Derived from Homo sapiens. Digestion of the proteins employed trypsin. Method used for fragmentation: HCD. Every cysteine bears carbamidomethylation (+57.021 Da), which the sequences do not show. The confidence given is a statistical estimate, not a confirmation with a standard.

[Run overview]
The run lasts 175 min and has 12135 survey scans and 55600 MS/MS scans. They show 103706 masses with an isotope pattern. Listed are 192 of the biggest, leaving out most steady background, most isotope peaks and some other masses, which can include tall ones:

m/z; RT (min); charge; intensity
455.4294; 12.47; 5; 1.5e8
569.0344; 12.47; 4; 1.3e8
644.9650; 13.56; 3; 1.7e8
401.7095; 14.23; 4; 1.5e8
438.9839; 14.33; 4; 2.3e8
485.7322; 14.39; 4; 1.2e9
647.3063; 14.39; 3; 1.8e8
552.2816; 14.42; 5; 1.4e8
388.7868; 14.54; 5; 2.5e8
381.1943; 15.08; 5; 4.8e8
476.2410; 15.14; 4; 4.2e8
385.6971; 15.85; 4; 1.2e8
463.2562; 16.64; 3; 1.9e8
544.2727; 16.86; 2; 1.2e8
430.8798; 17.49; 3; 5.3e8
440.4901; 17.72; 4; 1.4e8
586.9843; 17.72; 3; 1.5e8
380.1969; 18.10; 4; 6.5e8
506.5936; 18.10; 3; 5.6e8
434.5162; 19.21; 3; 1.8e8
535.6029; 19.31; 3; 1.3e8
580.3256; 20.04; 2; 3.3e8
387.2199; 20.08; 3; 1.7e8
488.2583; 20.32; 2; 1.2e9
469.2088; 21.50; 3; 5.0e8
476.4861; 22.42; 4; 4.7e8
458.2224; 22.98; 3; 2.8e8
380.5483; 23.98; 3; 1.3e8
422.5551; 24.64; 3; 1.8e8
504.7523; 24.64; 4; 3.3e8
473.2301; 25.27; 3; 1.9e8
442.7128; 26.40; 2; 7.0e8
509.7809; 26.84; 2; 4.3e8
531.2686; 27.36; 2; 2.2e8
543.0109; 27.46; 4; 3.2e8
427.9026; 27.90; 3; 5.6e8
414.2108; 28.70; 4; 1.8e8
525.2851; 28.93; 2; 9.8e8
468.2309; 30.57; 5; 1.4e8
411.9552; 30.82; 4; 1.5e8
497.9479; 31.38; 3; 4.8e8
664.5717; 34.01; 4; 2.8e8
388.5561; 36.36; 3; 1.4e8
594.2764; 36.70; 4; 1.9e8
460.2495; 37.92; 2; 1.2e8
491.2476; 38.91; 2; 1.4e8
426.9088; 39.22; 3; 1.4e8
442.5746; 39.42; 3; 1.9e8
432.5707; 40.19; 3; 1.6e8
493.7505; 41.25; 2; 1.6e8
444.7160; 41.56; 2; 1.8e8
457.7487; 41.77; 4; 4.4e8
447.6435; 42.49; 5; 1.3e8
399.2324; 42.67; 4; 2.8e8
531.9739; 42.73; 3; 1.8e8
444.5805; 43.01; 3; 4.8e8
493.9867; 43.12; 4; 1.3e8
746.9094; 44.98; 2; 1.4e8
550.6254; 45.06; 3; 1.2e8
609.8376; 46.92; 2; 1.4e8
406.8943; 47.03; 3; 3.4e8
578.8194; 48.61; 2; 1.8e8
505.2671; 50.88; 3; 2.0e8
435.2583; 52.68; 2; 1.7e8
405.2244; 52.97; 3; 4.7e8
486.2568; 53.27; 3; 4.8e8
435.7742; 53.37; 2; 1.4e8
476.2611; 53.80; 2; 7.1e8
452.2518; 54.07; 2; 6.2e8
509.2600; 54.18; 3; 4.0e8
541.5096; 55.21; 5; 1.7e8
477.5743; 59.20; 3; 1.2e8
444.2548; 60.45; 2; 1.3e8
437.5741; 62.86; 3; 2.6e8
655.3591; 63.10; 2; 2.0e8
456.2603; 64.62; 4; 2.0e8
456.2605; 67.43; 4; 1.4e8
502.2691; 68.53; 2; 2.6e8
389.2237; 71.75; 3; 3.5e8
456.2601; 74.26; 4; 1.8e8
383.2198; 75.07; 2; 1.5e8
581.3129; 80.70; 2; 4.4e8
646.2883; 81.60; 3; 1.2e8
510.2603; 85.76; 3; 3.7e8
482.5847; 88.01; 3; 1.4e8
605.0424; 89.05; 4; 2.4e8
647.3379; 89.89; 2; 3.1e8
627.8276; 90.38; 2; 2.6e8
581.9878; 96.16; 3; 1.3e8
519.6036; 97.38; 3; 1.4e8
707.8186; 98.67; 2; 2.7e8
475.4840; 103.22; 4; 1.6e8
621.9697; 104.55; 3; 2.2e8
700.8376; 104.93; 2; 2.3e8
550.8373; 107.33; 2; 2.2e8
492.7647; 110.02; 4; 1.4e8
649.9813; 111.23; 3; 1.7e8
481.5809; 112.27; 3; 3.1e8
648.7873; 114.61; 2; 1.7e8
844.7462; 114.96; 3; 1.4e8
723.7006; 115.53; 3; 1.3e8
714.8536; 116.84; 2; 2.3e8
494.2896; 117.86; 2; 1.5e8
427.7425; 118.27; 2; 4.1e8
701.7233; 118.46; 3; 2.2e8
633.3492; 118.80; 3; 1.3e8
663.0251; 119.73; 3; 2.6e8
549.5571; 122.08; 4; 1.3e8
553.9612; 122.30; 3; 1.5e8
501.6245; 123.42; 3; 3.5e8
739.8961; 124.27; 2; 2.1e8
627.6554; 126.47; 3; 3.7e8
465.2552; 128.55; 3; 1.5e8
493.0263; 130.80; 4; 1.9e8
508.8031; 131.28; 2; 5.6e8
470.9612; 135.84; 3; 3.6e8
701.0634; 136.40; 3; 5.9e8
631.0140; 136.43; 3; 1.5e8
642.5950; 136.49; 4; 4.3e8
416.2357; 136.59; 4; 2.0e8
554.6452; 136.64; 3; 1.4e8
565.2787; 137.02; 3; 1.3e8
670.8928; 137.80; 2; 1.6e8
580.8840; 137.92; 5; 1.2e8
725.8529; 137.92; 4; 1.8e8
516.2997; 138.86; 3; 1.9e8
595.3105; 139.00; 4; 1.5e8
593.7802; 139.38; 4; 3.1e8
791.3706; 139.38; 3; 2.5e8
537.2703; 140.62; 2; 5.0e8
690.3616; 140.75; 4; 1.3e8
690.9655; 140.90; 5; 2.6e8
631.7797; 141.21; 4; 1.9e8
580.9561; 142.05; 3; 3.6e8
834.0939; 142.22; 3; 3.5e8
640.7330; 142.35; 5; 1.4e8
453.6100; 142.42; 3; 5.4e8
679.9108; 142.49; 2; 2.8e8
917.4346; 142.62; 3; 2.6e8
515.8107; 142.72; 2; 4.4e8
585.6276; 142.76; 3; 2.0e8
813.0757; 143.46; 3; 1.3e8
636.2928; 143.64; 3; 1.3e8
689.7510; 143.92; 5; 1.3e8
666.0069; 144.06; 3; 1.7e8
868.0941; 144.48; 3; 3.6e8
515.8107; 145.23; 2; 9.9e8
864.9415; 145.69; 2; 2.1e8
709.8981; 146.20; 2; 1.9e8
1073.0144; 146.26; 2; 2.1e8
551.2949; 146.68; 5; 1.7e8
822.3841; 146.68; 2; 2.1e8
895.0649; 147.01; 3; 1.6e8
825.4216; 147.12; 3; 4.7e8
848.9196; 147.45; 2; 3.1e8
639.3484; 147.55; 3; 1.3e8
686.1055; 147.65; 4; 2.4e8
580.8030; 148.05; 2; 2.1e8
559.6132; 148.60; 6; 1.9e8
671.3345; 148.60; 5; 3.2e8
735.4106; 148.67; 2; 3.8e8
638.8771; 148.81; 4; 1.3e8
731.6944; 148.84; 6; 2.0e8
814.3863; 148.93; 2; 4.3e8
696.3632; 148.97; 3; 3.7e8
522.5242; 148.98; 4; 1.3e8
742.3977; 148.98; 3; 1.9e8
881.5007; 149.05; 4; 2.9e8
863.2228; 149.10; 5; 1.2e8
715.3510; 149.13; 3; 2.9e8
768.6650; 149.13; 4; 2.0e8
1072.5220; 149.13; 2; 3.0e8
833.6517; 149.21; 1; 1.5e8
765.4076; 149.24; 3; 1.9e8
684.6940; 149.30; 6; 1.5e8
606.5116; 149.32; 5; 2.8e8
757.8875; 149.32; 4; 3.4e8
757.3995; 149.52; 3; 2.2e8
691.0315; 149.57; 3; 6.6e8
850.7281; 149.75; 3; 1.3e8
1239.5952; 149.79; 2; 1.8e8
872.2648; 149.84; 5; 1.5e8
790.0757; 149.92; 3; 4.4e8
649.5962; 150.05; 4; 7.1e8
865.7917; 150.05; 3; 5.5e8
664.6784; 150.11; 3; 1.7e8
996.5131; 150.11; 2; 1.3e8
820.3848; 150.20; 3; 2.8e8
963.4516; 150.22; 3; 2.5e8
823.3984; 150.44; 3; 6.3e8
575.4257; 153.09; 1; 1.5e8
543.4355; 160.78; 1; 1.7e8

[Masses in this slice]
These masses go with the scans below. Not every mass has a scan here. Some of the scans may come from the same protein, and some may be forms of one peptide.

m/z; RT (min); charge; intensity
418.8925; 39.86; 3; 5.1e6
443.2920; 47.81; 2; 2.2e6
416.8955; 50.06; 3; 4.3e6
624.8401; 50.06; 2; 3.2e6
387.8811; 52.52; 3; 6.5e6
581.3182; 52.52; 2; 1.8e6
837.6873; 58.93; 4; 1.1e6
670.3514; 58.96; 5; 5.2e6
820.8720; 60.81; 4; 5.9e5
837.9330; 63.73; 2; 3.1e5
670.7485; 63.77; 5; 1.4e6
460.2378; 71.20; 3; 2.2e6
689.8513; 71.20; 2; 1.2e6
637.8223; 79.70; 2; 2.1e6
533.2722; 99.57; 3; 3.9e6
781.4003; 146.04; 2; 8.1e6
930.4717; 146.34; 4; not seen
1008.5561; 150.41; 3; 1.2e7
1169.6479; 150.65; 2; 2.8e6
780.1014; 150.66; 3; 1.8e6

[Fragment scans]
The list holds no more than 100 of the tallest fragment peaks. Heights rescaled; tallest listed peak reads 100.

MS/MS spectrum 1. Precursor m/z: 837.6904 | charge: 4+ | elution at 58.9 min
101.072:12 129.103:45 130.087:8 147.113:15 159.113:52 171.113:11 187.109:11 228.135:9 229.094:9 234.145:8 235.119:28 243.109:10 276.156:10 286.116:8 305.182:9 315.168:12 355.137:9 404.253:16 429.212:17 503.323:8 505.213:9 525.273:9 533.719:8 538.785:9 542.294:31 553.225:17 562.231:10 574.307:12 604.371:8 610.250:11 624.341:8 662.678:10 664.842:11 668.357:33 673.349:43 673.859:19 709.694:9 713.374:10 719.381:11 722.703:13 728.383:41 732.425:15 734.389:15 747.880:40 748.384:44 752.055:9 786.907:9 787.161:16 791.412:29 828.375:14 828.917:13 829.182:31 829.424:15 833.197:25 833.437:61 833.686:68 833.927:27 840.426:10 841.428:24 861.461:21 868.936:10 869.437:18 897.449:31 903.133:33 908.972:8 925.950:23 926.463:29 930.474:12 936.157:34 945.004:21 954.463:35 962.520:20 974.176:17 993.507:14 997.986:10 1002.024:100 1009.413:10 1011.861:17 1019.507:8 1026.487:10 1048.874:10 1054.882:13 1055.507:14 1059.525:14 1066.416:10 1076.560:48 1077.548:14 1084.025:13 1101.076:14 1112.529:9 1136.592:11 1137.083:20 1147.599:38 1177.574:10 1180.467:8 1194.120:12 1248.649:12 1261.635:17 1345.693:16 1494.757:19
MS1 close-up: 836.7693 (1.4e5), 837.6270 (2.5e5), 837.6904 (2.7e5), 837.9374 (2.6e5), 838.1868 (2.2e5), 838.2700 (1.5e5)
Ion assignments:
imm. Q	101.072
y1-H2O	129.103
y1-NH3	130.087
y1	147.113
a2	159.113
b2	187.109
internal VQ	228.135
internal QN	243.109
y2	276.156
b3	315.168
y3	404.253
b4	429.212
y4	503.323
b5-NH3	525.273
y9++	538.785
b5	542.294
b11++	574.307
y5	604.371
b6-NH3	624.341
y12-NH3++	664.842
b19+++	668.357
y12++	673.349
y6	732.425
b21+++	734.389
precursor-H2O++++	833.197
precursor-NH3++++	833.437
precursor-NH3++++ iso1	833.686
y23+++	841.428
y7	861.461
y25+++	903.133
y26+++	936.157
b18++	945.004
y8	962.520
b19-NH3++	993.507
b19++	1002.024
y28+++	1011.861
y9-NH3	1059.525
y9	1076.560
b21++	1101.076
b22++	1136.592
y11	1248.649
y23++	1261.635
y12	1345.693
ID: SVQNLVGKPSHGVRVENSNPTANTEQTVKEK
Confidence: 99%
From: Leucine-rich repeat-containing protein 7 (LRRC7, Q96NW7)

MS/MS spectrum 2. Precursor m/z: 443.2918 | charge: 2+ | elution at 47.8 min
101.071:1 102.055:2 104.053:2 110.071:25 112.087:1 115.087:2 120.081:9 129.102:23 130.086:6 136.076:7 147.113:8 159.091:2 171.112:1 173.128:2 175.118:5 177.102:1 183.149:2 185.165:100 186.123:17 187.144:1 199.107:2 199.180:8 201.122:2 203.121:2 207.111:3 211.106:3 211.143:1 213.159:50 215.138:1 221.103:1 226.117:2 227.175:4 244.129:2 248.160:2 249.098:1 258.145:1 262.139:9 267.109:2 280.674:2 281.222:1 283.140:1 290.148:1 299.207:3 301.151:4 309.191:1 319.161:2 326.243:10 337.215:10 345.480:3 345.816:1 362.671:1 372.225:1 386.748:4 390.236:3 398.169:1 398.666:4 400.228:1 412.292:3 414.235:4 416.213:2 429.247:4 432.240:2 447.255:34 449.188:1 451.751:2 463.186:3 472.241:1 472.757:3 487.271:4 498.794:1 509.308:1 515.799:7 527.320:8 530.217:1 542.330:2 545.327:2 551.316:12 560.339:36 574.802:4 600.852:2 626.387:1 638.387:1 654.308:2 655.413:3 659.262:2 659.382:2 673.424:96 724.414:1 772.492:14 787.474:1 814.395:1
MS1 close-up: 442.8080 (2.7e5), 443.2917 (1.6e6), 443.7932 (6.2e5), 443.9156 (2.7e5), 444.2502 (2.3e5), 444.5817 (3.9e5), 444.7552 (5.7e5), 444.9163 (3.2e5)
Ion assignments:
y1-H2O	129.102
y1-NH3	130.086
y1	147.113
internal LG	171.112
a2	185.165
internal GK	186.123
internal LL-CO	199.180
b2	213.159
internal LL	227.175
y2-H2O	244.129
y2	262.139
y5++	280.674
internal LGK	299.207
internal GKD	301.151
b3	326.243
y6++	337.215
y3-H2O	372.225
y7++	386.748
y3	390.236
internal LLGK	412.292
internal LGKD	414.235
y4-H2O	429.247
y4	447.255
y5-H2O	542.330
y5	560.339
y6-H2O	655.413
y6	673.424
y7	772.492
ID: LVLLGKDK
Confidence: 99%
From: Leucine-rich repeat-containing protein 7 (LRRC7, Q96NW7)

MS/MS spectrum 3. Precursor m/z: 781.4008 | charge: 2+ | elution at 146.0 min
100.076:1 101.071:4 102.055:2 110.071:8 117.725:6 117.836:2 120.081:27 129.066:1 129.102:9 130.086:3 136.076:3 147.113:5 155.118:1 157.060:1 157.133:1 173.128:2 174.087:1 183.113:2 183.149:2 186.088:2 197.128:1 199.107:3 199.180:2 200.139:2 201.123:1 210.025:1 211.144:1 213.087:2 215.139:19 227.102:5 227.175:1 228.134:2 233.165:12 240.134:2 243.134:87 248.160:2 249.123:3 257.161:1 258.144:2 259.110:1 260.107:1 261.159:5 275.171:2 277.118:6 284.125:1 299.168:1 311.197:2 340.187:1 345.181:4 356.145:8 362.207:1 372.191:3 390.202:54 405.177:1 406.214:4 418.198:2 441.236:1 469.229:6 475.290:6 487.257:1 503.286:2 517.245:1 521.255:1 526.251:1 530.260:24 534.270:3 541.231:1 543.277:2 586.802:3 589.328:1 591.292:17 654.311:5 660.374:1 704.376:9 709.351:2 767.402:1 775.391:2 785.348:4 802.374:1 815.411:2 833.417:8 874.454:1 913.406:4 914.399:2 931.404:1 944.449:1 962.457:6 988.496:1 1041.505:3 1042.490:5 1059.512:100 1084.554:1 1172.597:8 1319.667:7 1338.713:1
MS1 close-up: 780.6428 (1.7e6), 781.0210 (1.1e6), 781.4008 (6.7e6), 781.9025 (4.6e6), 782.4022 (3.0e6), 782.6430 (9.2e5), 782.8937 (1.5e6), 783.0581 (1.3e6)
Ion assignments:
imm. Q	101.071
imm. E	102.055
imm. F	120.081
y1-H2O	129.102
y1-NH3	130.086
y1	147.113
internal LP-CO	183.149
internal GQ	186.088
internal PE-CO	199.107
internal LP	211.144
a2	215.139
internal PE	227.102
internal FL-CO	233.165
b2	243.134
internal EF-CO	249.123
y2-H2O	257.161
y2-NH3	258.144
internal EF-H2O	259.110
internal QM	260.107
internal FL	261.159
y2	275.171
internal EF	277.118
internal IGQ	299.168
internal LPE	340.187
internal PEE	356.145
a3	362.207
b3-H2O	372.191
b3	390.202
y3	406.214
internal LPEE	469.229
a4	475.290
internal EFLP	487.257
b4	503.286
y4-NH3	517.245
y9-H2O++	521.255
internal PEEIG	526.251
y9++	530.260
y4	534.270
y10++	586.802
y5	591.292
internal PEEIGQ	654.311
y6	704.376
y7-H2O	815.411
y7	833.417
y8-H2O	944.449
y8	962.457
y9-H2O	1041.505
y9-NH3	1042.490
y9	1059.512
y10	1172.597
y11	1319.667
ID: LEFLPEEIGQMQK
Confidence: 99%
From: Leucine-rich repeat-containing protein 7 (LRRC7, Q96NW7)

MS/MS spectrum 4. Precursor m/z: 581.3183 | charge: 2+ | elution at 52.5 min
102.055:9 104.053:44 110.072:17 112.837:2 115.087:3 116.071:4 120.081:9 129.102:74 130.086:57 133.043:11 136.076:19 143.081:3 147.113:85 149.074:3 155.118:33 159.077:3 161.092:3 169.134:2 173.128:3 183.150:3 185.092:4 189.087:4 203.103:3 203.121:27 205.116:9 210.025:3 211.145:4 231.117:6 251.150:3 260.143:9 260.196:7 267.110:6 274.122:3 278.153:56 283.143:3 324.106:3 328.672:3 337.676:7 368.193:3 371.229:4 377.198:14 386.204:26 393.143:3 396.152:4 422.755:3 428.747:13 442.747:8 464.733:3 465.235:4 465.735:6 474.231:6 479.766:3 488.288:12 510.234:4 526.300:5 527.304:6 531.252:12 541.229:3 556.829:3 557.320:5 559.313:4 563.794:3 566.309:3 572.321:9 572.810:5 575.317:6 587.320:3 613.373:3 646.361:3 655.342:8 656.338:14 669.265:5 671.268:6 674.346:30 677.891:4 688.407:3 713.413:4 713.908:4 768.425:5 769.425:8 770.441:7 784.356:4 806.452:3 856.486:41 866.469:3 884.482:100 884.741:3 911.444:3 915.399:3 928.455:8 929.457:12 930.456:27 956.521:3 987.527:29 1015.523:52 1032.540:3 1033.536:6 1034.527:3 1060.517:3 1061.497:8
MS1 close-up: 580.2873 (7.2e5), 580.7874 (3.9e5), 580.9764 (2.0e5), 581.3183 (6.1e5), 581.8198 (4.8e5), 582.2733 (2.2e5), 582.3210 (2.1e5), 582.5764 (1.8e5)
Ion assignments:
imm. E	102.055
imm. M	104.053
y1-H2O	129.102
y1-NH3	130.086
y1	147.113
a2	161.092
internal PL-CO	183.150
internal SP	185.092
b2	189.087
internal PL	211.145
y2-H2O	260.143
y2	278.153
b6-H2O++	328.672
b6++	337.676
b7-H2O++	377.198
b7++	386.204
y7++	422.755
b8++	442.747
b4	474.231
y4	488.288
precursor-NH3++	572.810
y5	575.317
b5	587.320
b6-H2O	656.338
b6	674.346
y6	688.407
a8	856.486
b8-H2O	866.469
b8	884.482
y8-NH3	956.521
a9	987.527
b9	1015.523
ID: STERLSPLMK
Confidence: 99%
From: Leucine-rich repeat-containing protein 7 (LRRC7, Q96NW7)

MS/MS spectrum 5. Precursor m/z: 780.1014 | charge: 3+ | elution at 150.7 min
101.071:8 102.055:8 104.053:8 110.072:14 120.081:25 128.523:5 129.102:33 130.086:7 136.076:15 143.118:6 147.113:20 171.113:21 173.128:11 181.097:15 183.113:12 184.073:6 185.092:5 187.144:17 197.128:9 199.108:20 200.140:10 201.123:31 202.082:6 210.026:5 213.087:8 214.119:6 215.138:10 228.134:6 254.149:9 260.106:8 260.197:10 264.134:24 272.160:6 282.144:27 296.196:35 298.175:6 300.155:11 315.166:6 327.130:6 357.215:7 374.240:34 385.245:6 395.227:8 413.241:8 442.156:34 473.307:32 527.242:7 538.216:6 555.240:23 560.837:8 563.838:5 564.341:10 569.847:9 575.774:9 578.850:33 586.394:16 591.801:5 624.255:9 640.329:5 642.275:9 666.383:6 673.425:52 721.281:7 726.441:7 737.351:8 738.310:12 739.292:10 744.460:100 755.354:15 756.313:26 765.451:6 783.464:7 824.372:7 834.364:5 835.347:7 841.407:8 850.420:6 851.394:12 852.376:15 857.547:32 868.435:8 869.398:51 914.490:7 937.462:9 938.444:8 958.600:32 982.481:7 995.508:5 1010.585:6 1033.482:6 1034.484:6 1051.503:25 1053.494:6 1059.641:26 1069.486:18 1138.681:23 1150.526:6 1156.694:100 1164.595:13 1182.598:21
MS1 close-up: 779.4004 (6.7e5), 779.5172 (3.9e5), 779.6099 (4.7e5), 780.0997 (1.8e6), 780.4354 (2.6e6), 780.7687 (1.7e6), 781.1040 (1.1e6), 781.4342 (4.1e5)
Ion assignments:
y1-H2O	129.102
y1-NH3	130.086
y1	147.113
internal PT-CO	171.113
a2	173.128
internal PT-H2O	181.097
b2-H2O	183.113
internal SN-H2O	184.073
internal PD-CO	185.092
internal TI-CO	187.144
internal TI-H2O	197.128
internal PT	199.108
internal NL-CO	200.140
b2	201.123
internal SN	202.082
internal PD	213.087
internal VN	214.119
internal TI	215.138
internal NL	228.134
internal IAS-H2O	254.149
y2	260.197
internal IAS	272.160
internal PTT-H2O	282.144
b3-H2O	296.196
internal SIP	298.175
internal PTT	300.155
internal LSN	315.166
internal PDN	327.130
y3-NH3	357.215
y3	374.240
internal IASL	385.245
internal LPTT	413.241
internal PDND	442.156
y4	473.307
internal PDNDL	555.240
y11-H2O++	569.847
y11++	578.850
y5	586.394
b6	640.329
internal PDNDLS	642.275
y6	673.425
b7-H2O	737.351
y7	744.460
b7	755.354
y15-H2O++	783.464
y8	857.547
b8	868.435
b9-H2O	937.462
b9-NH3	938.444
y9	958.600
b10-H2O	1051.503
y10	1059.641
y11-H2O	1138.681
y11	1156.694
b11-H2O	1164.595
b11	1182.598
ID: LSIPDNDLSNLPTTIASLVNLK
Confidence: 99%
From: Leucine-rich repeat-containing protein 7 (LRRC7, Q96NW7)

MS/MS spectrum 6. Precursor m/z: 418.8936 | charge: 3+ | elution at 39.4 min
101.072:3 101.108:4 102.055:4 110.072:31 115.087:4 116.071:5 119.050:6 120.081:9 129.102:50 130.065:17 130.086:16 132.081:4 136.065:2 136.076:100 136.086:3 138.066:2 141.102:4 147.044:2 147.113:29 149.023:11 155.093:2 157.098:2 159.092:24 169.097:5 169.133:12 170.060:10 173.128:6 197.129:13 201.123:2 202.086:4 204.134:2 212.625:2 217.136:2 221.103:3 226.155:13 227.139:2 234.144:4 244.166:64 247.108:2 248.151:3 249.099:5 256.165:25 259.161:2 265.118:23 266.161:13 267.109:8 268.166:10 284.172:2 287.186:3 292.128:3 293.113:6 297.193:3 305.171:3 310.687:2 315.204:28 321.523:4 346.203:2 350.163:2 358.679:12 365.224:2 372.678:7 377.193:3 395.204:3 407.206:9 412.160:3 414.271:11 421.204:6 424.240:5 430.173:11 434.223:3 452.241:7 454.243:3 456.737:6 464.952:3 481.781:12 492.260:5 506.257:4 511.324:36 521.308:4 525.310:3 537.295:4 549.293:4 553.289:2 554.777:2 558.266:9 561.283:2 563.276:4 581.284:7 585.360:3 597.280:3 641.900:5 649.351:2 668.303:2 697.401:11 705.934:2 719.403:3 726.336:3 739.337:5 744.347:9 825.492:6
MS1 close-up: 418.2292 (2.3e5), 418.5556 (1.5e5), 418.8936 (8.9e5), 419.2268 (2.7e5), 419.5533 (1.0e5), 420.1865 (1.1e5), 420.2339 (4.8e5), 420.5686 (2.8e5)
Ion assignments:
imm. K	101.108
imm. E	102.055
imm. H	110.072
y1-H2O	129.102
y1-NH3	130.086
imm. Y	136.076
internal AP-CO	141.102
y1	147.113
imm. W	159.092
internal AP	169.097
internal PV-CO	169.133
internal PV	197.129
y2-H2O	226.155
y2-NH3	227.139
y2	244.166
internal EH-H2O	249.099
y5++	256.165
a2	265.118
internal HK	266.161
internal EH	267.109
internal PVA	268.166
b2	293.113
y3-H2O	297.193
y3	315.204
y8+++	321.523
b5++	372.678
internal EHK-H2O	377.193
internal EHK	395.204
b3-H2O	412.160
y4	414.271
b6++	421.204
b3	430.173
internal HKW	452.241
internal WPVA	454.243
y8++	481.781
b8++	506.257
y5	511.324
y9-H2O++	537.295
internal HKWP	549.293
b9++	554.777
b4	558.266
internal EHKW	581.284
y6	697.401
b5-H2O	726.336
b5	744.347
y7	825.492
ID: YEHKWPVAPK
Confidence: 99%
From: Leucine-rich repeat-containing protein 7 (LRRC7, Q96NW7)

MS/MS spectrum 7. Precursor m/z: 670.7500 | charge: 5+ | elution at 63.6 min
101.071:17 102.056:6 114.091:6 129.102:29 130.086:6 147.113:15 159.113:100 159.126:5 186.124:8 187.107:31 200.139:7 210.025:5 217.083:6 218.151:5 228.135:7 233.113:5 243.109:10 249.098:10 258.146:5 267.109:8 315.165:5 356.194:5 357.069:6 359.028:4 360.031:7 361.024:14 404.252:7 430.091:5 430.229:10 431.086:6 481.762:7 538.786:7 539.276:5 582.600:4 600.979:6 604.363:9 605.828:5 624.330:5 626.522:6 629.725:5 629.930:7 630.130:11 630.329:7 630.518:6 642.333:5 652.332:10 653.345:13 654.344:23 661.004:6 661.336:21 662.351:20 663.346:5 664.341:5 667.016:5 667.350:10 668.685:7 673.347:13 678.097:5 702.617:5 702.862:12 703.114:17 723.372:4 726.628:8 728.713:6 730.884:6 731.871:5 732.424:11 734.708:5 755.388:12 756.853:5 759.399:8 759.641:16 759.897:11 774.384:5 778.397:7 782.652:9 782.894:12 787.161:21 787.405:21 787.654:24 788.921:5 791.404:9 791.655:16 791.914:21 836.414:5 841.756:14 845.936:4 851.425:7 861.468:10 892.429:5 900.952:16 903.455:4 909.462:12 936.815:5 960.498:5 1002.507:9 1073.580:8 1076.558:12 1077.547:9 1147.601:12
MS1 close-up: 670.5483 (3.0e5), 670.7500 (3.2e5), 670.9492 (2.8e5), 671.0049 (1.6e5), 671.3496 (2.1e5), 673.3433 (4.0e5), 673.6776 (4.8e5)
Ion assignments:
imm. Q	101.071
imm. E	102.056
y1-H2O	129.102
y1-NH3	130.086
y1	147.113
a2	159.113
b2	187.107
y2-H2O	258.146
b3	315.165
internal QNL	356.194
y3	404.252
y8++	481.762
y9++	538.786
y5	604.363
b6-NH3	624.330
b18+++	630.329
y12-H2O++	664.341
b19+++	668.685
y12++	673.347
y6	732.424
b21+++	734.708
y14++	774.384
y23+++	841.756
y7	861.468
y25+++	903.455
b19++	1002.507
y9	1076.558
b11	1147.601
ID: SVQNLVGKPSHGVRVENSN[Deamidated]PTANTEQTVKEK as its M+1 isotope
Confidence: 45%
Lower-ranked matches: SVQN[Deamidated]LVGKPSHGVRVENSNPTANTEQTVKEK as its M+1 isotope (30%); SVQNLVGKPSHGVRVEN[Deamidated]SNPTANTEQTVKEK as its M+1 isotope (10%)
From: Leucine-rich repeat-containing protein 7 (LRRC7, Q96NW7)

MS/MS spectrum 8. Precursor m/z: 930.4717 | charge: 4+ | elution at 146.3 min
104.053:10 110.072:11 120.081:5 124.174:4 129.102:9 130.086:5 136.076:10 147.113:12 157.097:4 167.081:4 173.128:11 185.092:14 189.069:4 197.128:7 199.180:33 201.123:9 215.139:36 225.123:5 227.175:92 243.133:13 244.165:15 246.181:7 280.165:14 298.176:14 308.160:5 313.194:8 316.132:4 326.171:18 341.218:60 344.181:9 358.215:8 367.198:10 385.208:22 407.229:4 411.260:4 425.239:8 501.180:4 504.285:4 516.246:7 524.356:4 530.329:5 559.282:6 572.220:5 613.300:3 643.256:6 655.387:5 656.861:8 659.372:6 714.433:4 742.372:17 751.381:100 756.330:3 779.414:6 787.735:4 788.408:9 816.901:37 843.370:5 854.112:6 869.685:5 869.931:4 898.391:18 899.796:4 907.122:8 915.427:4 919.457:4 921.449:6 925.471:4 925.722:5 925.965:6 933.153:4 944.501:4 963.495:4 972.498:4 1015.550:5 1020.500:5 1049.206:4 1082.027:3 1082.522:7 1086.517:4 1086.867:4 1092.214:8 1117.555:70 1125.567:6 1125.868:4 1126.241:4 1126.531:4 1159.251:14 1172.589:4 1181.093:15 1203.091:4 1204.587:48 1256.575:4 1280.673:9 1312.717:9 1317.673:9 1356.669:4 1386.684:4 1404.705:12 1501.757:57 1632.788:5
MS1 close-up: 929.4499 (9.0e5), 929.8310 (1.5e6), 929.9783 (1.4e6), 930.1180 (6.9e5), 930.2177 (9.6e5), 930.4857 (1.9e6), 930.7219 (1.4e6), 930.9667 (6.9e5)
Ion assignments:
imm. M	104.053
imm. H	110.072
imm. F	120.081
y1-H2O	129.102
y1-NH3	130.086
imm. Y	136.076
y1	147.113
a2	215.139
b2-H2O	225.123
b2	243.133
y2	244.165
internal PSL-H2O	280.165
internal PSL	298.176
b3-H2O	326.171
y3	341.218
b3	344.181
b4-H2O	425.239
y4	504.285
y12++	656.861
b7-H2O	756.330
y23+++	854.112
y24+++	899.796
precursor-H2O++++	925.471
precursor-NH3++++	925.722
precursor-NH3++++ iso1	925.965
y8	944.501
y9	1015.550
b9	1020.500
y28+++	1049.206
y29+++	1092.214
b20-H2O++	1125.567
b30+++	1126.241
b21++	1203.091
y23++	1280.673
y12	1312.717
ID: EITVEDSFVHPANEMRIGELHPSLAETPLYPPK as its M+2 isotope
Confidence: 90%
From: Leucine-rich repeat-containing protein 7 (LRRC7, Q96NW7)

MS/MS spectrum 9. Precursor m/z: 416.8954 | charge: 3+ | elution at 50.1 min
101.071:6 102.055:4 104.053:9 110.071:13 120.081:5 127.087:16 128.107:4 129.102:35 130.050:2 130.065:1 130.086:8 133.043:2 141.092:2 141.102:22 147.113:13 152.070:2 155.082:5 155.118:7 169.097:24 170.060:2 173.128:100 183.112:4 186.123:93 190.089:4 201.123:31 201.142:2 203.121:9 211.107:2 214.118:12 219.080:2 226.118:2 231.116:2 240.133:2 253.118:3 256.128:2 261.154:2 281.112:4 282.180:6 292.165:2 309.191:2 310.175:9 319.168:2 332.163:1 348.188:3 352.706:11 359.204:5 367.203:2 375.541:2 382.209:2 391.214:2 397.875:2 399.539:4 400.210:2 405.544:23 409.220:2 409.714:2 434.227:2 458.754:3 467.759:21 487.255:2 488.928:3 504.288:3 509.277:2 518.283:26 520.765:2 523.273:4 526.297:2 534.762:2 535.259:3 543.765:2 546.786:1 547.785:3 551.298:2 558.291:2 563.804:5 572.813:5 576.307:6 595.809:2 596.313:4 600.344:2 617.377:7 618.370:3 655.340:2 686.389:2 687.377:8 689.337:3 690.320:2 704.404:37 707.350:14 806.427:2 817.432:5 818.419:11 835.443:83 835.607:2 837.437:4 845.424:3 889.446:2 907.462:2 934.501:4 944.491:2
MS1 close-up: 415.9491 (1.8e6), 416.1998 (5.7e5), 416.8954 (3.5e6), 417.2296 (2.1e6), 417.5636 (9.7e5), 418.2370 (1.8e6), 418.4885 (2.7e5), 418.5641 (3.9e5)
Ion assignments:
imm. M	104.053
y1-H2O	129.102
y1-NH3	130.086
y1	147.113
internal VT-CO	173.128
internal VT-H2O	183.112
a2	186.123
internal VT	201.123
internal VM-CO	203.121
b2	214.118
internal MS	219.080
internal VM	231.116
y2	261.154
y5++	309.191
internal TVM	332.163
y3	348.188
y6++	352.706
y7-H2O++	409.220
y7-NH3++	409.714
y8-H2O++	458.754
y8++	467.759
y4	504.288
y9-H2O++	509.277
y9++	518.283
y5-NH3	600.344
y5	617.377
y6-H2O	686.389
y6-NH3	687.377
y6	704.404
y7-H2O	817.432
y7-NH3	818.419
y7	835.443
ID: NVTVMSLRSNK
Confidence: 99%
From: Leucine-rich repeat-containing protein 7 (LRRC7, Q96NW7)

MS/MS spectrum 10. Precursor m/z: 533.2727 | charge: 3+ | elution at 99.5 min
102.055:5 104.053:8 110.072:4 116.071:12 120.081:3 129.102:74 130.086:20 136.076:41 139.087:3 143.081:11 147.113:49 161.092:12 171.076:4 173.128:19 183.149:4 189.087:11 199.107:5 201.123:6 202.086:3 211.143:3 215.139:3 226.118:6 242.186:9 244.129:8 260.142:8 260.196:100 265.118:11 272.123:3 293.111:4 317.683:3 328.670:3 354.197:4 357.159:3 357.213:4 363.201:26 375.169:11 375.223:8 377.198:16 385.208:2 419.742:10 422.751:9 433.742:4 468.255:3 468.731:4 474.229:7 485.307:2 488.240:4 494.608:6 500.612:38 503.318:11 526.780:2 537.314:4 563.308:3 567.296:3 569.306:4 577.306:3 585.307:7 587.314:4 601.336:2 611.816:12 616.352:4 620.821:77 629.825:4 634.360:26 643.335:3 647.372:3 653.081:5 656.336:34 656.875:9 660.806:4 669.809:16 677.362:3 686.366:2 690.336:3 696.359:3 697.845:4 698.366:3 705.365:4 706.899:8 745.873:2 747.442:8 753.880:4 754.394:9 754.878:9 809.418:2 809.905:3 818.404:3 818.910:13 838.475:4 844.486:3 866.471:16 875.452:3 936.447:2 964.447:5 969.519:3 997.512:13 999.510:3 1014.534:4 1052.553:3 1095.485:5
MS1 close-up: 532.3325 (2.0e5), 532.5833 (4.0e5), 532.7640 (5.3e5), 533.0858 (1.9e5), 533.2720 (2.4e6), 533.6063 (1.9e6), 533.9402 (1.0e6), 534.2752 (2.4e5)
Against scan 4, this peptide measures about 436.17 Da heavier. Shared peaks include scan 4's b2, b4, b5 and y1.
Ion assignments:
imm. E	102.055
imm. M	104.053
y1-H2O	129.102
y1-NH3	130.086
y1	147.113
a2	161.092
b2-H2O	171.076
internal PL-CO	183.149
b2	189.087
internal PL	211.143
y2-H2O	242.186
internal KD	244.129
internal MK	260.142
y2	260.196
y5++	317.683
b6-H3PO4++	328.670
y3-H2O	357.213
internal MKD	375.169
y3	375.223
b7-H3PO4++	377.198
y7++	422.751
b8-H3PO4++	433.742
b4	474.229
y4-H2O	485.307
precursor-H3PO4+++	500.612
y4	503.318
b10-H3PO4++	563.308
b5-H2O	569.306
internal PLMKD	585.307
b5	587.314
y5-H2O	616.352
b11-H3PO4++	620.821
y5	634.360
b6-H3PO4	656.336
b11-H2O++	660.806
b11++	669.809
b12-H3PO4++	677.362
y11-H2O++	696.359
y11++	705.365
y12-H3PO4++	706.899
y6	747.442
b8-H3PO4	866.471
a8	936.447
b8	964.447
b9-H3PO4	997.512
b9	1095.485
ID: STERLS[Phospho]PLMKDIK
Confidence: 99%
From: Leucine-rich repeat-containing protein 7 (LRRC7, Q96NW7)

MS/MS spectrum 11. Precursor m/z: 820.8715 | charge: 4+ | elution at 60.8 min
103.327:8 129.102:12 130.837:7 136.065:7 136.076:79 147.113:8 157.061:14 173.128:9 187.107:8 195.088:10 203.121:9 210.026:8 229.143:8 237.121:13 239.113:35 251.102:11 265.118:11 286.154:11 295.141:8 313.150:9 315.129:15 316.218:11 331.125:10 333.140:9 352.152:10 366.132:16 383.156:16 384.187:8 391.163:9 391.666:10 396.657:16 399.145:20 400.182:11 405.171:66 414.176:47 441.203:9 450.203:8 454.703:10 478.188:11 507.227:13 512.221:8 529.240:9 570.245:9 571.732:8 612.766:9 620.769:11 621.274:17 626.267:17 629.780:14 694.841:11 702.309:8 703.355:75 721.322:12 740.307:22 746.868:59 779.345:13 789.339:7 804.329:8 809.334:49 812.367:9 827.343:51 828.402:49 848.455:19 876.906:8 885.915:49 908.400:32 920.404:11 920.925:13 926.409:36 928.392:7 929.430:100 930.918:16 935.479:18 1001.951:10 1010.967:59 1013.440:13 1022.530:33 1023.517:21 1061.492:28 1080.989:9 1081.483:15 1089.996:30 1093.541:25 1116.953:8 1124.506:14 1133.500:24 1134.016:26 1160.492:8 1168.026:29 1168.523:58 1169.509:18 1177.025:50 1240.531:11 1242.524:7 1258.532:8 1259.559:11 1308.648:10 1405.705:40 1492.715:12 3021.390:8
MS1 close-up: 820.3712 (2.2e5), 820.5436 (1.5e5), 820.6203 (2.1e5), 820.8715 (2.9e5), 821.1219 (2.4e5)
Ion assignments:
y1-H2O	129.102
imm. Y	136.076
y1	147.113
internal SV	187.107
internal TY-CO	237.121
b2	239.113
internal YS	251.102
internal TY	265.118
internal PSQ-H2O	295.141
internal PSQ	313.150
internal SSGT	333.140
internal TYS	352.152
internal YSD	366.132
internal PSQA	384.187
b3	399.145
internal SPSQ	400.182
b7-H2O++	405.171
b7++	414.176
b8-H2O++	454.703
b9++	507.227
b4	512.221
b11-H2O++	570.245
b12-H2O++	620.769
b12-NH3++	621.274
b5	626.267
b12++	629.780
y14-NH3++	694.841
b13-H2O++	702.309
y14++	703.355
b6	740.307
y15++	746.868
b7-H2O	809.334
b7	827.343
y16++	828.402
y8	848.455
y17-H2O++	876.906
y17++	885.915
b8-H2O	908.400
y18-NH3++	920.925
b8	926.409
b17-H2O++	928.392
y18++	929.430
y9	935.479
y19-H2O++	1001.951
y19++	1010.967
b9	1013.440
y10	1022.530
y20++	1061.492
y21-H2O++	1080.989
y21-NH3++	1081.483
y21++	1089.996
y11	1093.541
y22-H2O++	1124.506
y22++	1133.500
y23-H2O++	1168.026
y23-NH3++	1168.523
y23++	1177.025
b12-H2O	1240.531
b12	1258.532
y13	1308.648
y14	1405.705
y15	1492.715
ID: THCLNNSVSSGTYSDYSPSQASSGSSNTRVK as its M+2 isotope
Confidence: 99%
From: Leucine-rich repeat-containing protein 7 (LRRC7, Q96NW7)

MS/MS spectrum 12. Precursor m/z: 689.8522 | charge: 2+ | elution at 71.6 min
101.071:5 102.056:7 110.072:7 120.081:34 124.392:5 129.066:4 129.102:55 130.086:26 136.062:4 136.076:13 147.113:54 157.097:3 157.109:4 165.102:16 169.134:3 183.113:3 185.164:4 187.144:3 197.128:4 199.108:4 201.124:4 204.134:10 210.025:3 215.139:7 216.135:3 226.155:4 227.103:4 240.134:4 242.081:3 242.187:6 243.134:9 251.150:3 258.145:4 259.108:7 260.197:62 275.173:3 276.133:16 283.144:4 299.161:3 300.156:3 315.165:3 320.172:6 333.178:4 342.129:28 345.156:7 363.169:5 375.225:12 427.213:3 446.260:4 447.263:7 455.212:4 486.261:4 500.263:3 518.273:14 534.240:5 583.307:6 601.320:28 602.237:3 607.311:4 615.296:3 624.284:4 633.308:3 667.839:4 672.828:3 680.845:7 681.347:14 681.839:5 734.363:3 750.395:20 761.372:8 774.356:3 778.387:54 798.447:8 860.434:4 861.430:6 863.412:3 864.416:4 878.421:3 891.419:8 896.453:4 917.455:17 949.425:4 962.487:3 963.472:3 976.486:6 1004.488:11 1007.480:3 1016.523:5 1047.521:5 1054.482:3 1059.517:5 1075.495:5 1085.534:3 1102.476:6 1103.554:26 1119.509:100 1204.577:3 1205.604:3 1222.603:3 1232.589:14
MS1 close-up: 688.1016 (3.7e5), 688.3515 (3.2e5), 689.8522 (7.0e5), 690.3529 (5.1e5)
Ion assignments:
imm. E	102.056
y1-H2O	129.102
y1-NH3	130.086
imm. Y	136.076
y1	147.113
internal PT	199.108
internal PE	227.103
y2-H2O	242.187
y2	260.197
b5-H2O++	299.161
b2	320.172
internal PED	342.129
y3	375.225
internal PEDL	455.212
y4-H2O	486.261
b4-H2O	500.263
b4	518.273
y5-H2O	583.307
y5	601.320
precursor-H2O++	680.845
precursor-NH3++	681.347
a6	750.395
b6-NH3	761.372
b6	778.387
y7	861.430
y8	962.487
a8	976.486
b8	1004.488
b9-NH3	1102.476
b9	1119.509
y10-H2O	1204.577
y10	1222.603
b10	1232.589
ID: RYPTPYPEDLK
Confidence: 99%
From: Leucine-rich repeat-containing protein 7 (LRRC7, Q96NW7)

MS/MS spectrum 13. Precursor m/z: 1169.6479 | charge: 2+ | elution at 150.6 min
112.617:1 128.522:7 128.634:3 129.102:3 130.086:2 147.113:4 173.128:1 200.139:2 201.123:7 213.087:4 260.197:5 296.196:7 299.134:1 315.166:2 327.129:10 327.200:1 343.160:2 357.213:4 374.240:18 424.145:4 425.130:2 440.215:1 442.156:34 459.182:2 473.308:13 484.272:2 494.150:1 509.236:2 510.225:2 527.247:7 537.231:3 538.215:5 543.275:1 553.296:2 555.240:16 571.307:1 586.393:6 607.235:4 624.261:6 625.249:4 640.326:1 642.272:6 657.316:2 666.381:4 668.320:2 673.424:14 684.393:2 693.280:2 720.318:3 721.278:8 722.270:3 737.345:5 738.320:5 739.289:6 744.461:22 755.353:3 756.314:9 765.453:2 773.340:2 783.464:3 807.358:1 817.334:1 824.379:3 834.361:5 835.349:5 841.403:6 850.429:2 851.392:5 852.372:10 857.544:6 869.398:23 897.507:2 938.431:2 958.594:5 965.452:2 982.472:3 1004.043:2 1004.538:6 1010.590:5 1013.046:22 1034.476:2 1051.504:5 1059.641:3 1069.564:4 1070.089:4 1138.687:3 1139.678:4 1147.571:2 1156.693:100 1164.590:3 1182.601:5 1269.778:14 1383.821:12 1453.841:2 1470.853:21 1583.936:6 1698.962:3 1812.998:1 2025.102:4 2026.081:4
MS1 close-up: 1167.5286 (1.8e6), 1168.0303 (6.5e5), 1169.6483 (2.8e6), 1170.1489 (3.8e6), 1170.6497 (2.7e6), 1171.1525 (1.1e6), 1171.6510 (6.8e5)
The same neutral mass as scan 5, at another charge and at about the same time. Shared peaks include that scan's y4, y5, y6, y7, y8, y9, y10 and y11.
Ion assignments:
y1-H2O	129.102
y1-NH3	130.086
y1	147.113
a2	173.128
b2	201.123
internal PD	213.087
y2	260.197
b3-H2O	296.196
internal LSN	315.166
internal PDN	327.129
internal LVN	327.200
internal NDL	343.160
y3-NH3	357.213
y3	374.240
internal IPDN	440.215
internal PDND	442.156
y4	473.308
internal PDNDL	555.240
internal PTTIAS	571.307
y5	586.393
b6	640.326
internal PDNDLS	642.272
y6	673.424
b7-H2O	737.345
y7	744.461
b7	755.353
y15-H2O++	783.464
b8-H2O	850.429
y8	857.544
y9	958.594
y19-H2O++	1004.043
y19-NH3++	1004.538
y19++	1013.046
b10-H2O	1051.504
y10	1059.641
y11-H2O	1138.687
y11	1156.693
b11-H2O	1164.590
b11	1182.601
y12	1269.778
y13	1383.821
y14	1470.853
y15	1583.936
y16	1698.962
y17	1812.998
y19	2025.102
ID: LSIPDNDLSNLPTTIASLVNLK
Confidence: 99%
From: Leucine-rich repeat-containing protein 7 (LRRC7, Q96NW7)

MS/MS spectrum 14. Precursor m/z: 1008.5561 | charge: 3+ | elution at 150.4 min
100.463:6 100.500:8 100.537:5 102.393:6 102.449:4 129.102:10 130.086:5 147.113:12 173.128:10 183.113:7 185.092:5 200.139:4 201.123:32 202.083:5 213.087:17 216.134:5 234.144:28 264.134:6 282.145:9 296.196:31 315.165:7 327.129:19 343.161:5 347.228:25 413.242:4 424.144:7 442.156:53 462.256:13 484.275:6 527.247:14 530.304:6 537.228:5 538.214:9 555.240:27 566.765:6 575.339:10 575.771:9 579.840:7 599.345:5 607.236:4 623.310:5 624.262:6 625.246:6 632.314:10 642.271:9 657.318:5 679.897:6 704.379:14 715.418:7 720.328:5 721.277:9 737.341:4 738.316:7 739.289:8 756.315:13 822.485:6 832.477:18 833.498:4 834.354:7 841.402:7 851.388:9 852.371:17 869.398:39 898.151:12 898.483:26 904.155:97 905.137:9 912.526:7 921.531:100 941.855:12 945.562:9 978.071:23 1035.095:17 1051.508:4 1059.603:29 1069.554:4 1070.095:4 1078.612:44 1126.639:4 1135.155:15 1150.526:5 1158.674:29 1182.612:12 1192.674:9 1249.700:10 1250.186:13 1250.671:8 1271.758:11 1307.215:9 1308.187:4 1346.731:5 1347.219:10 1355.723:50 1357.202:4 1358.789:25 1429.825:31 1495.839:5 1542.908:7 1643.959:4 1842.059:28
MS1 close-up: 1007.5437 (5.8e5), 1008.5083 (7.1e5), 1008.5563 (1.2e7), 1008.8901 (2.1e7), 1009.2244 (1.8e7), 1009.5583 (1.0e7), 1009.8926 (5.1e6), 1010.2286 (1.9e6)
Compared with scan 5, this peptide measures about 685.36 Da heavier. Shared peaks include scan 5's b2 and y1. Shifted by that mass: that scan's y2 to 945.562 (y8 here), y3 to 1059.603 (y9 here), y4 to 1158.674 (y10 here), y5 to 1271.758 (y11 here), y6 to 1358.789 (y12 here).
Ion assignments:
y1-H2O	129.102
y1-NH3	130.086
y1	147.113
a2	173.128
b2-H2O	183.113
internal PD-CO	185.092
b2	201.123
internal SN	202.083
internal PD	213.087
y2-H2O	216.134
y2	234.144
b3-H2O	296.196
internal LSN	315.165
internal PDN	327.129
internal NDL	343.161
y3	347.228
internal LPTT	413.242
internal PDND	442.156
y4	462.256
internal PTTIA	484.275
y9++	530.304
internal PDNDL	555.240
y5	575.339
y10++	579.840
internal PDNDLS	642.271
y12++	679.897
y6	704.379
y13++	715.418
b7-H2O	737.341
y15++	822.485
y7	832.477
y25+++	904.155
y17-H2O++	912.526
y17++	921.531
y26+++	941.855
y8	945.562
y18++	978.071
y19++	1035.095
b10-H2O	1051.508
y9	1059.603
y20-NH3++	1070.095
y20++	1078.612
y21-NH3++	1126.639
y21++	1135.155
y10	1158.674
y22++	1192.674
y23++	1249.700
y11	1271.758
y25-H2O++	1346.731
y25-NH3++	1347.219
y25++	1355.723
y12	1358.789
y13	1429.825
y14	1542.908
y15	1643.959
y17	1842.059
ID: LSIPDNDLSNLPTTIASLVNLKELDISK
Confidence: 99%
From: Leucine-rich repeat-containing protein 7 (LRRC7, Q96NW7)

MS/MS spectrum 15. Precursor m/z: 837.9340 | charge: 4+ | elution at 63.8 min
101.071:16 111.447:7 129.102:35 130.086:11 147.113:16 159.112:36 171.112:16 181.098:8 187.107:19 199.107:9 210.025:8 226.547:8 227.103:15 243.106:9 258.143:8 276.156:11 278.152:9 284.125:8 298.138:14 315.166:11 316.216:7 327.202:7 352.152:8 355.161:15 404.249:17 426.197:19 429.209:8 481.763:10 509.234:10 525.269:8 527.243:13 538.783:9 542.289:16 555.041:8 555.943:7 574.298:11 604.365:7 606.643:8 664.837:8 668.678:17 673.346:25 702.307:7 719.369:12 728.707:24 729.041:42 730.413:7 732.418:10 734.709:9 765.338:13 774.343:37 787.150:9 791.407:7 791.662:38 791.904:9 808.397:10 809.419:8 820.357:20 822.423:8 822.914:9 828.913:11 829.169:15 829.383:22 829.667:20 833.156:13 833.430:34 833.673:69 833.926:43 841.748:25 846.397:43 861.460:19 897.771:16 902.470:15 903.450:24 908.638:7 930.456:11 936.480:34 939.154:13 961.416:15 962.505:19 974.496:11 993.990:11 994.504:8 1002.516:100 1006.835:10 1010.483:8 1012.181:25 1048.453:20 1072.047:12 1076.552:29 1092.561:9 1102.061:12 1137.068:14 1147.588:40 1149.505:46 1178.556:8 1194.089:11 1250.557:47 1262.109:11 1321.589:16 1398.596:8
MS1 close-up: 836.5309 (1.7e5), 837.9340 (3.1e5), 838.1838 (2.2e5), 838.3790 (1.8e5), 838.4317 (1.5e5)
Ion assignments:
imm. Q	101.071
y1-H2O	129.102
y1-NH3	130.086
y1	147.113
a2	159.112
internal PT-CO	171.112
internal PT-H2O	181.098
b2	187.107
internal PT	199.107
internal QN	243.106
y2-H2O	258.143
y2	276.156
b3-NH3	298.138
b3	315.166
internal NLV	327.202
y3	404.249
b4	429.209
y8++	481.763
b5-NH3	525.269
y9++	538.783
b5	542.289
y10++	574.298
y5	604.365
y12-NH3++	664.837
b19+++	668.678
y12++	673.346
b14++	730.413
y6	732.418
b21+++	734.709
y29++++	791.407
precursor-H2O++++	833.430
precursor-NH3++++	833.673
precursor-NH3++++ iso1	833.926
y23+++	841.748
y7	861.460
y25+++	903.450
y26+++	936.480
y8	962.505
b19-NH3++	993.990
b19++	1002.516
y28+++	1012.181
y9	1076.552
b21-H2O++	1092.561
b22++	1137.068
y10	1147.588
b23++	1194.089
y23++	1262.109
ID: SVQNLVGKPSHGVRVENSN[Deamidated]PTANTEQTVKEK
Confidence: 50%
Lower-ranked matches: SVQNLVGKPSHGVRVEN[Deamidated]SNPTANTEQTVKEK (45%)
From: Leucine-rich repeat-containing protein 7 (LRRC7, Q96NW7)

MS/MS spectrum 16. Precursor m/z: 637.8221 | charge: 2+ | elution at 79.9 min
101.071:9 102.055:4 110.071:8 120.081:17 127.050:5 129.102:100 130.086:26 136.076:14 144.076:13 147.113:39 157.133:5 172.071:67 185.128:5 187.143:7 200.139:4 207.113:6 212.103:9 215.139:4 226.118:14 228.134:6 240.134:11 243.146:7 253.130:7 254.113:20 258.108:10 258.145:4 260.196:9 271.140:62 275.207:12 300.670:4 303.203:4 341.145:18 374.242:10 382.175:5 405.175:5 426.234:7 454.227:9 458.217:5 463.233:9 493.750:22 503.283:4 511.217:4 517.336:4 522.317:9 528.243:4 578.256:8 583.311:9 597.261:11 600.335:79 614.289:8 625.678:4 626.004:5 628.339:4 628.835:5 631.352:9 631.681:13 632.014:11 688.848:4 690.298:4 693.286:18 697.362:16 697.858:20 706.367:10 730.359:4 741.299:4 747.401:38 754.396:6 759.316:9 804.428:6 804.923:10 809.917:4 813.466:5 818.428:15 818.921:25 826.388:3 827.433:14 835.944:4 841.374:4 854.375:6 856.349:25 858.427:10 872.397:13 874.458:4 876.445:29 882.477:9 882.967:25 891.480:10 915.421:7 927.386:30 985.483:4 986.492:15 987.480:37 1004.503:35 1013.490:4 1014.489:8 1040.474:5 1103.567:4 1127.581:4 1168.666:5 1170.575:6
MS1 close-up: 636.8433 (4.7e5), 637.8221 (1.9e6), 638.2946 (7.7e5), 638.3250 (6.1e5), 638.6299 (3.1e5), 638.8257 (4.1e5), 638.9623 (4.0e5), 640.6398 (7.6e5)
Ion assignments:
imm. Q	101.071
imm. E	102.055
imm. F	120.081
y1-H2O	129.102
y1-NH3	130.086
a2	144.076
y1	147.113
b2	172.071
internal VQ-CO	200.139
internal VQ	228.134
a3	243.146
b3-H2O	253.130
b3-NH3	254.113
internal QE	258.108
y2	260.196
b3	271.140
y5++	300.670
internal PEN	341.145
y3	374.242
b4-NH3	382.175
internal QEF	405.175
internal PENI	454.227
y8-H2O++	493.750
y4	503.283
b5-NH3	511.217
b5	528.243
y5-NH3	583.311
y5	600.335
y6	747.401
y7-H2O	858.427
y7	876.445
y8-H2O	986.492
y8-NH3	987.480
y8	1004.503
y9	1103.567
ID: NGVQEFPENIK
Confidence: 99%
From: Leucine-rich repeat-containing protein 7 (LRRC7, Q96NW7)

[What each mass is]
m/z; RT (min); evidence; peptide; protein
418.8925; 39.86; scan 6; YEHKWPVAPK; LRRC7
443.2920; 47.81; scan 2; LVLLGKDK; LRRC7
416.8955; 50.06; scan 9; NVTVMSLRSNK; LRRC7
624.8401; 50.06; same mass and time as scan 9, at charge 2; NVTVMSLRSNK; LRRC7
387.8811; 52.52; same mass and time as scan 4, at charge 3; STERLSPLMK; LRRC7
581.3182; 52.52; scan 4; STERLSPLMK; LRRC7
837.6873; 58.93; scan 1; SVQNLVGKPSHGVRVENSNPTANTEQTVKEK; LRRC7
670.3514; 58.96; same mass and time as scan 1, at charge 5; SVQNLVGKPSHGVRVENSNPTANTEQTVKEK; LRRC7
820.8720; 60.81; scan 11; THCLNNSVSSGTYSDYSPSQASSGSSNTRVK as its M+2 isotope; LRRC7
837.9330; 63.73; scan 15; SVQNLVGKPSHGVRVENSN[Deamidated]PTANTEQTVKEK (site uncertain); LRRC7
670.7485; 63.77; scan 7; SVQNLVGKPSHGVRVENSN[Deamidated]PTANTEQTVKEK as its M+1 isotope (uncertain); LRRC7
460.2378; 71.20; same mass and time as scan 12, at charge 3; RYPTPYPEDLK; LRRC7
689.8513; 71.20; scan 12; RYPTPYPEDLK; LRRC7
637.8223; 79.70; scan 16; NGVQEFPENIK; LRRC7
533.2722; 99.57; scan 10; STERLS[Phospho]PLMKDIK; LRRC7
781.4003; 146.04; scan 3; LEFLPEEIGQMQK; LRRC7
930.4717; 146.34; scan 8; EITVEDSFVHPANEMRIGELHPSLAETPLYPPK as its M+2 isotope; LRRC7
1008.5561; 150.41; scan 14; LSIPDNDLSNLPTTIASLVNLKELDISK; LRRC7
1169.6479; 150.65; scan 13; LSIPDNDLSNLPTTIASLVNLK; LRRC7
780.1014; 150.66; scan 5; LSIPDNDLSNLPTTIASLVNLK; LRRC7

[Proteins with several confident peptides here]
- Scans 1, 2, 3, 4, 5, 6, 7, 8, 9, 10, 11, 12, 13, 14, 15 and 16: 13 peptides of Leucine-rich repeat-containing protein 7 (LRRC7, Q96NW7). These scans cover residues 74-112, 346-369, 567-577, 582-663, 675-705 and 928-940 of its 1537 residues.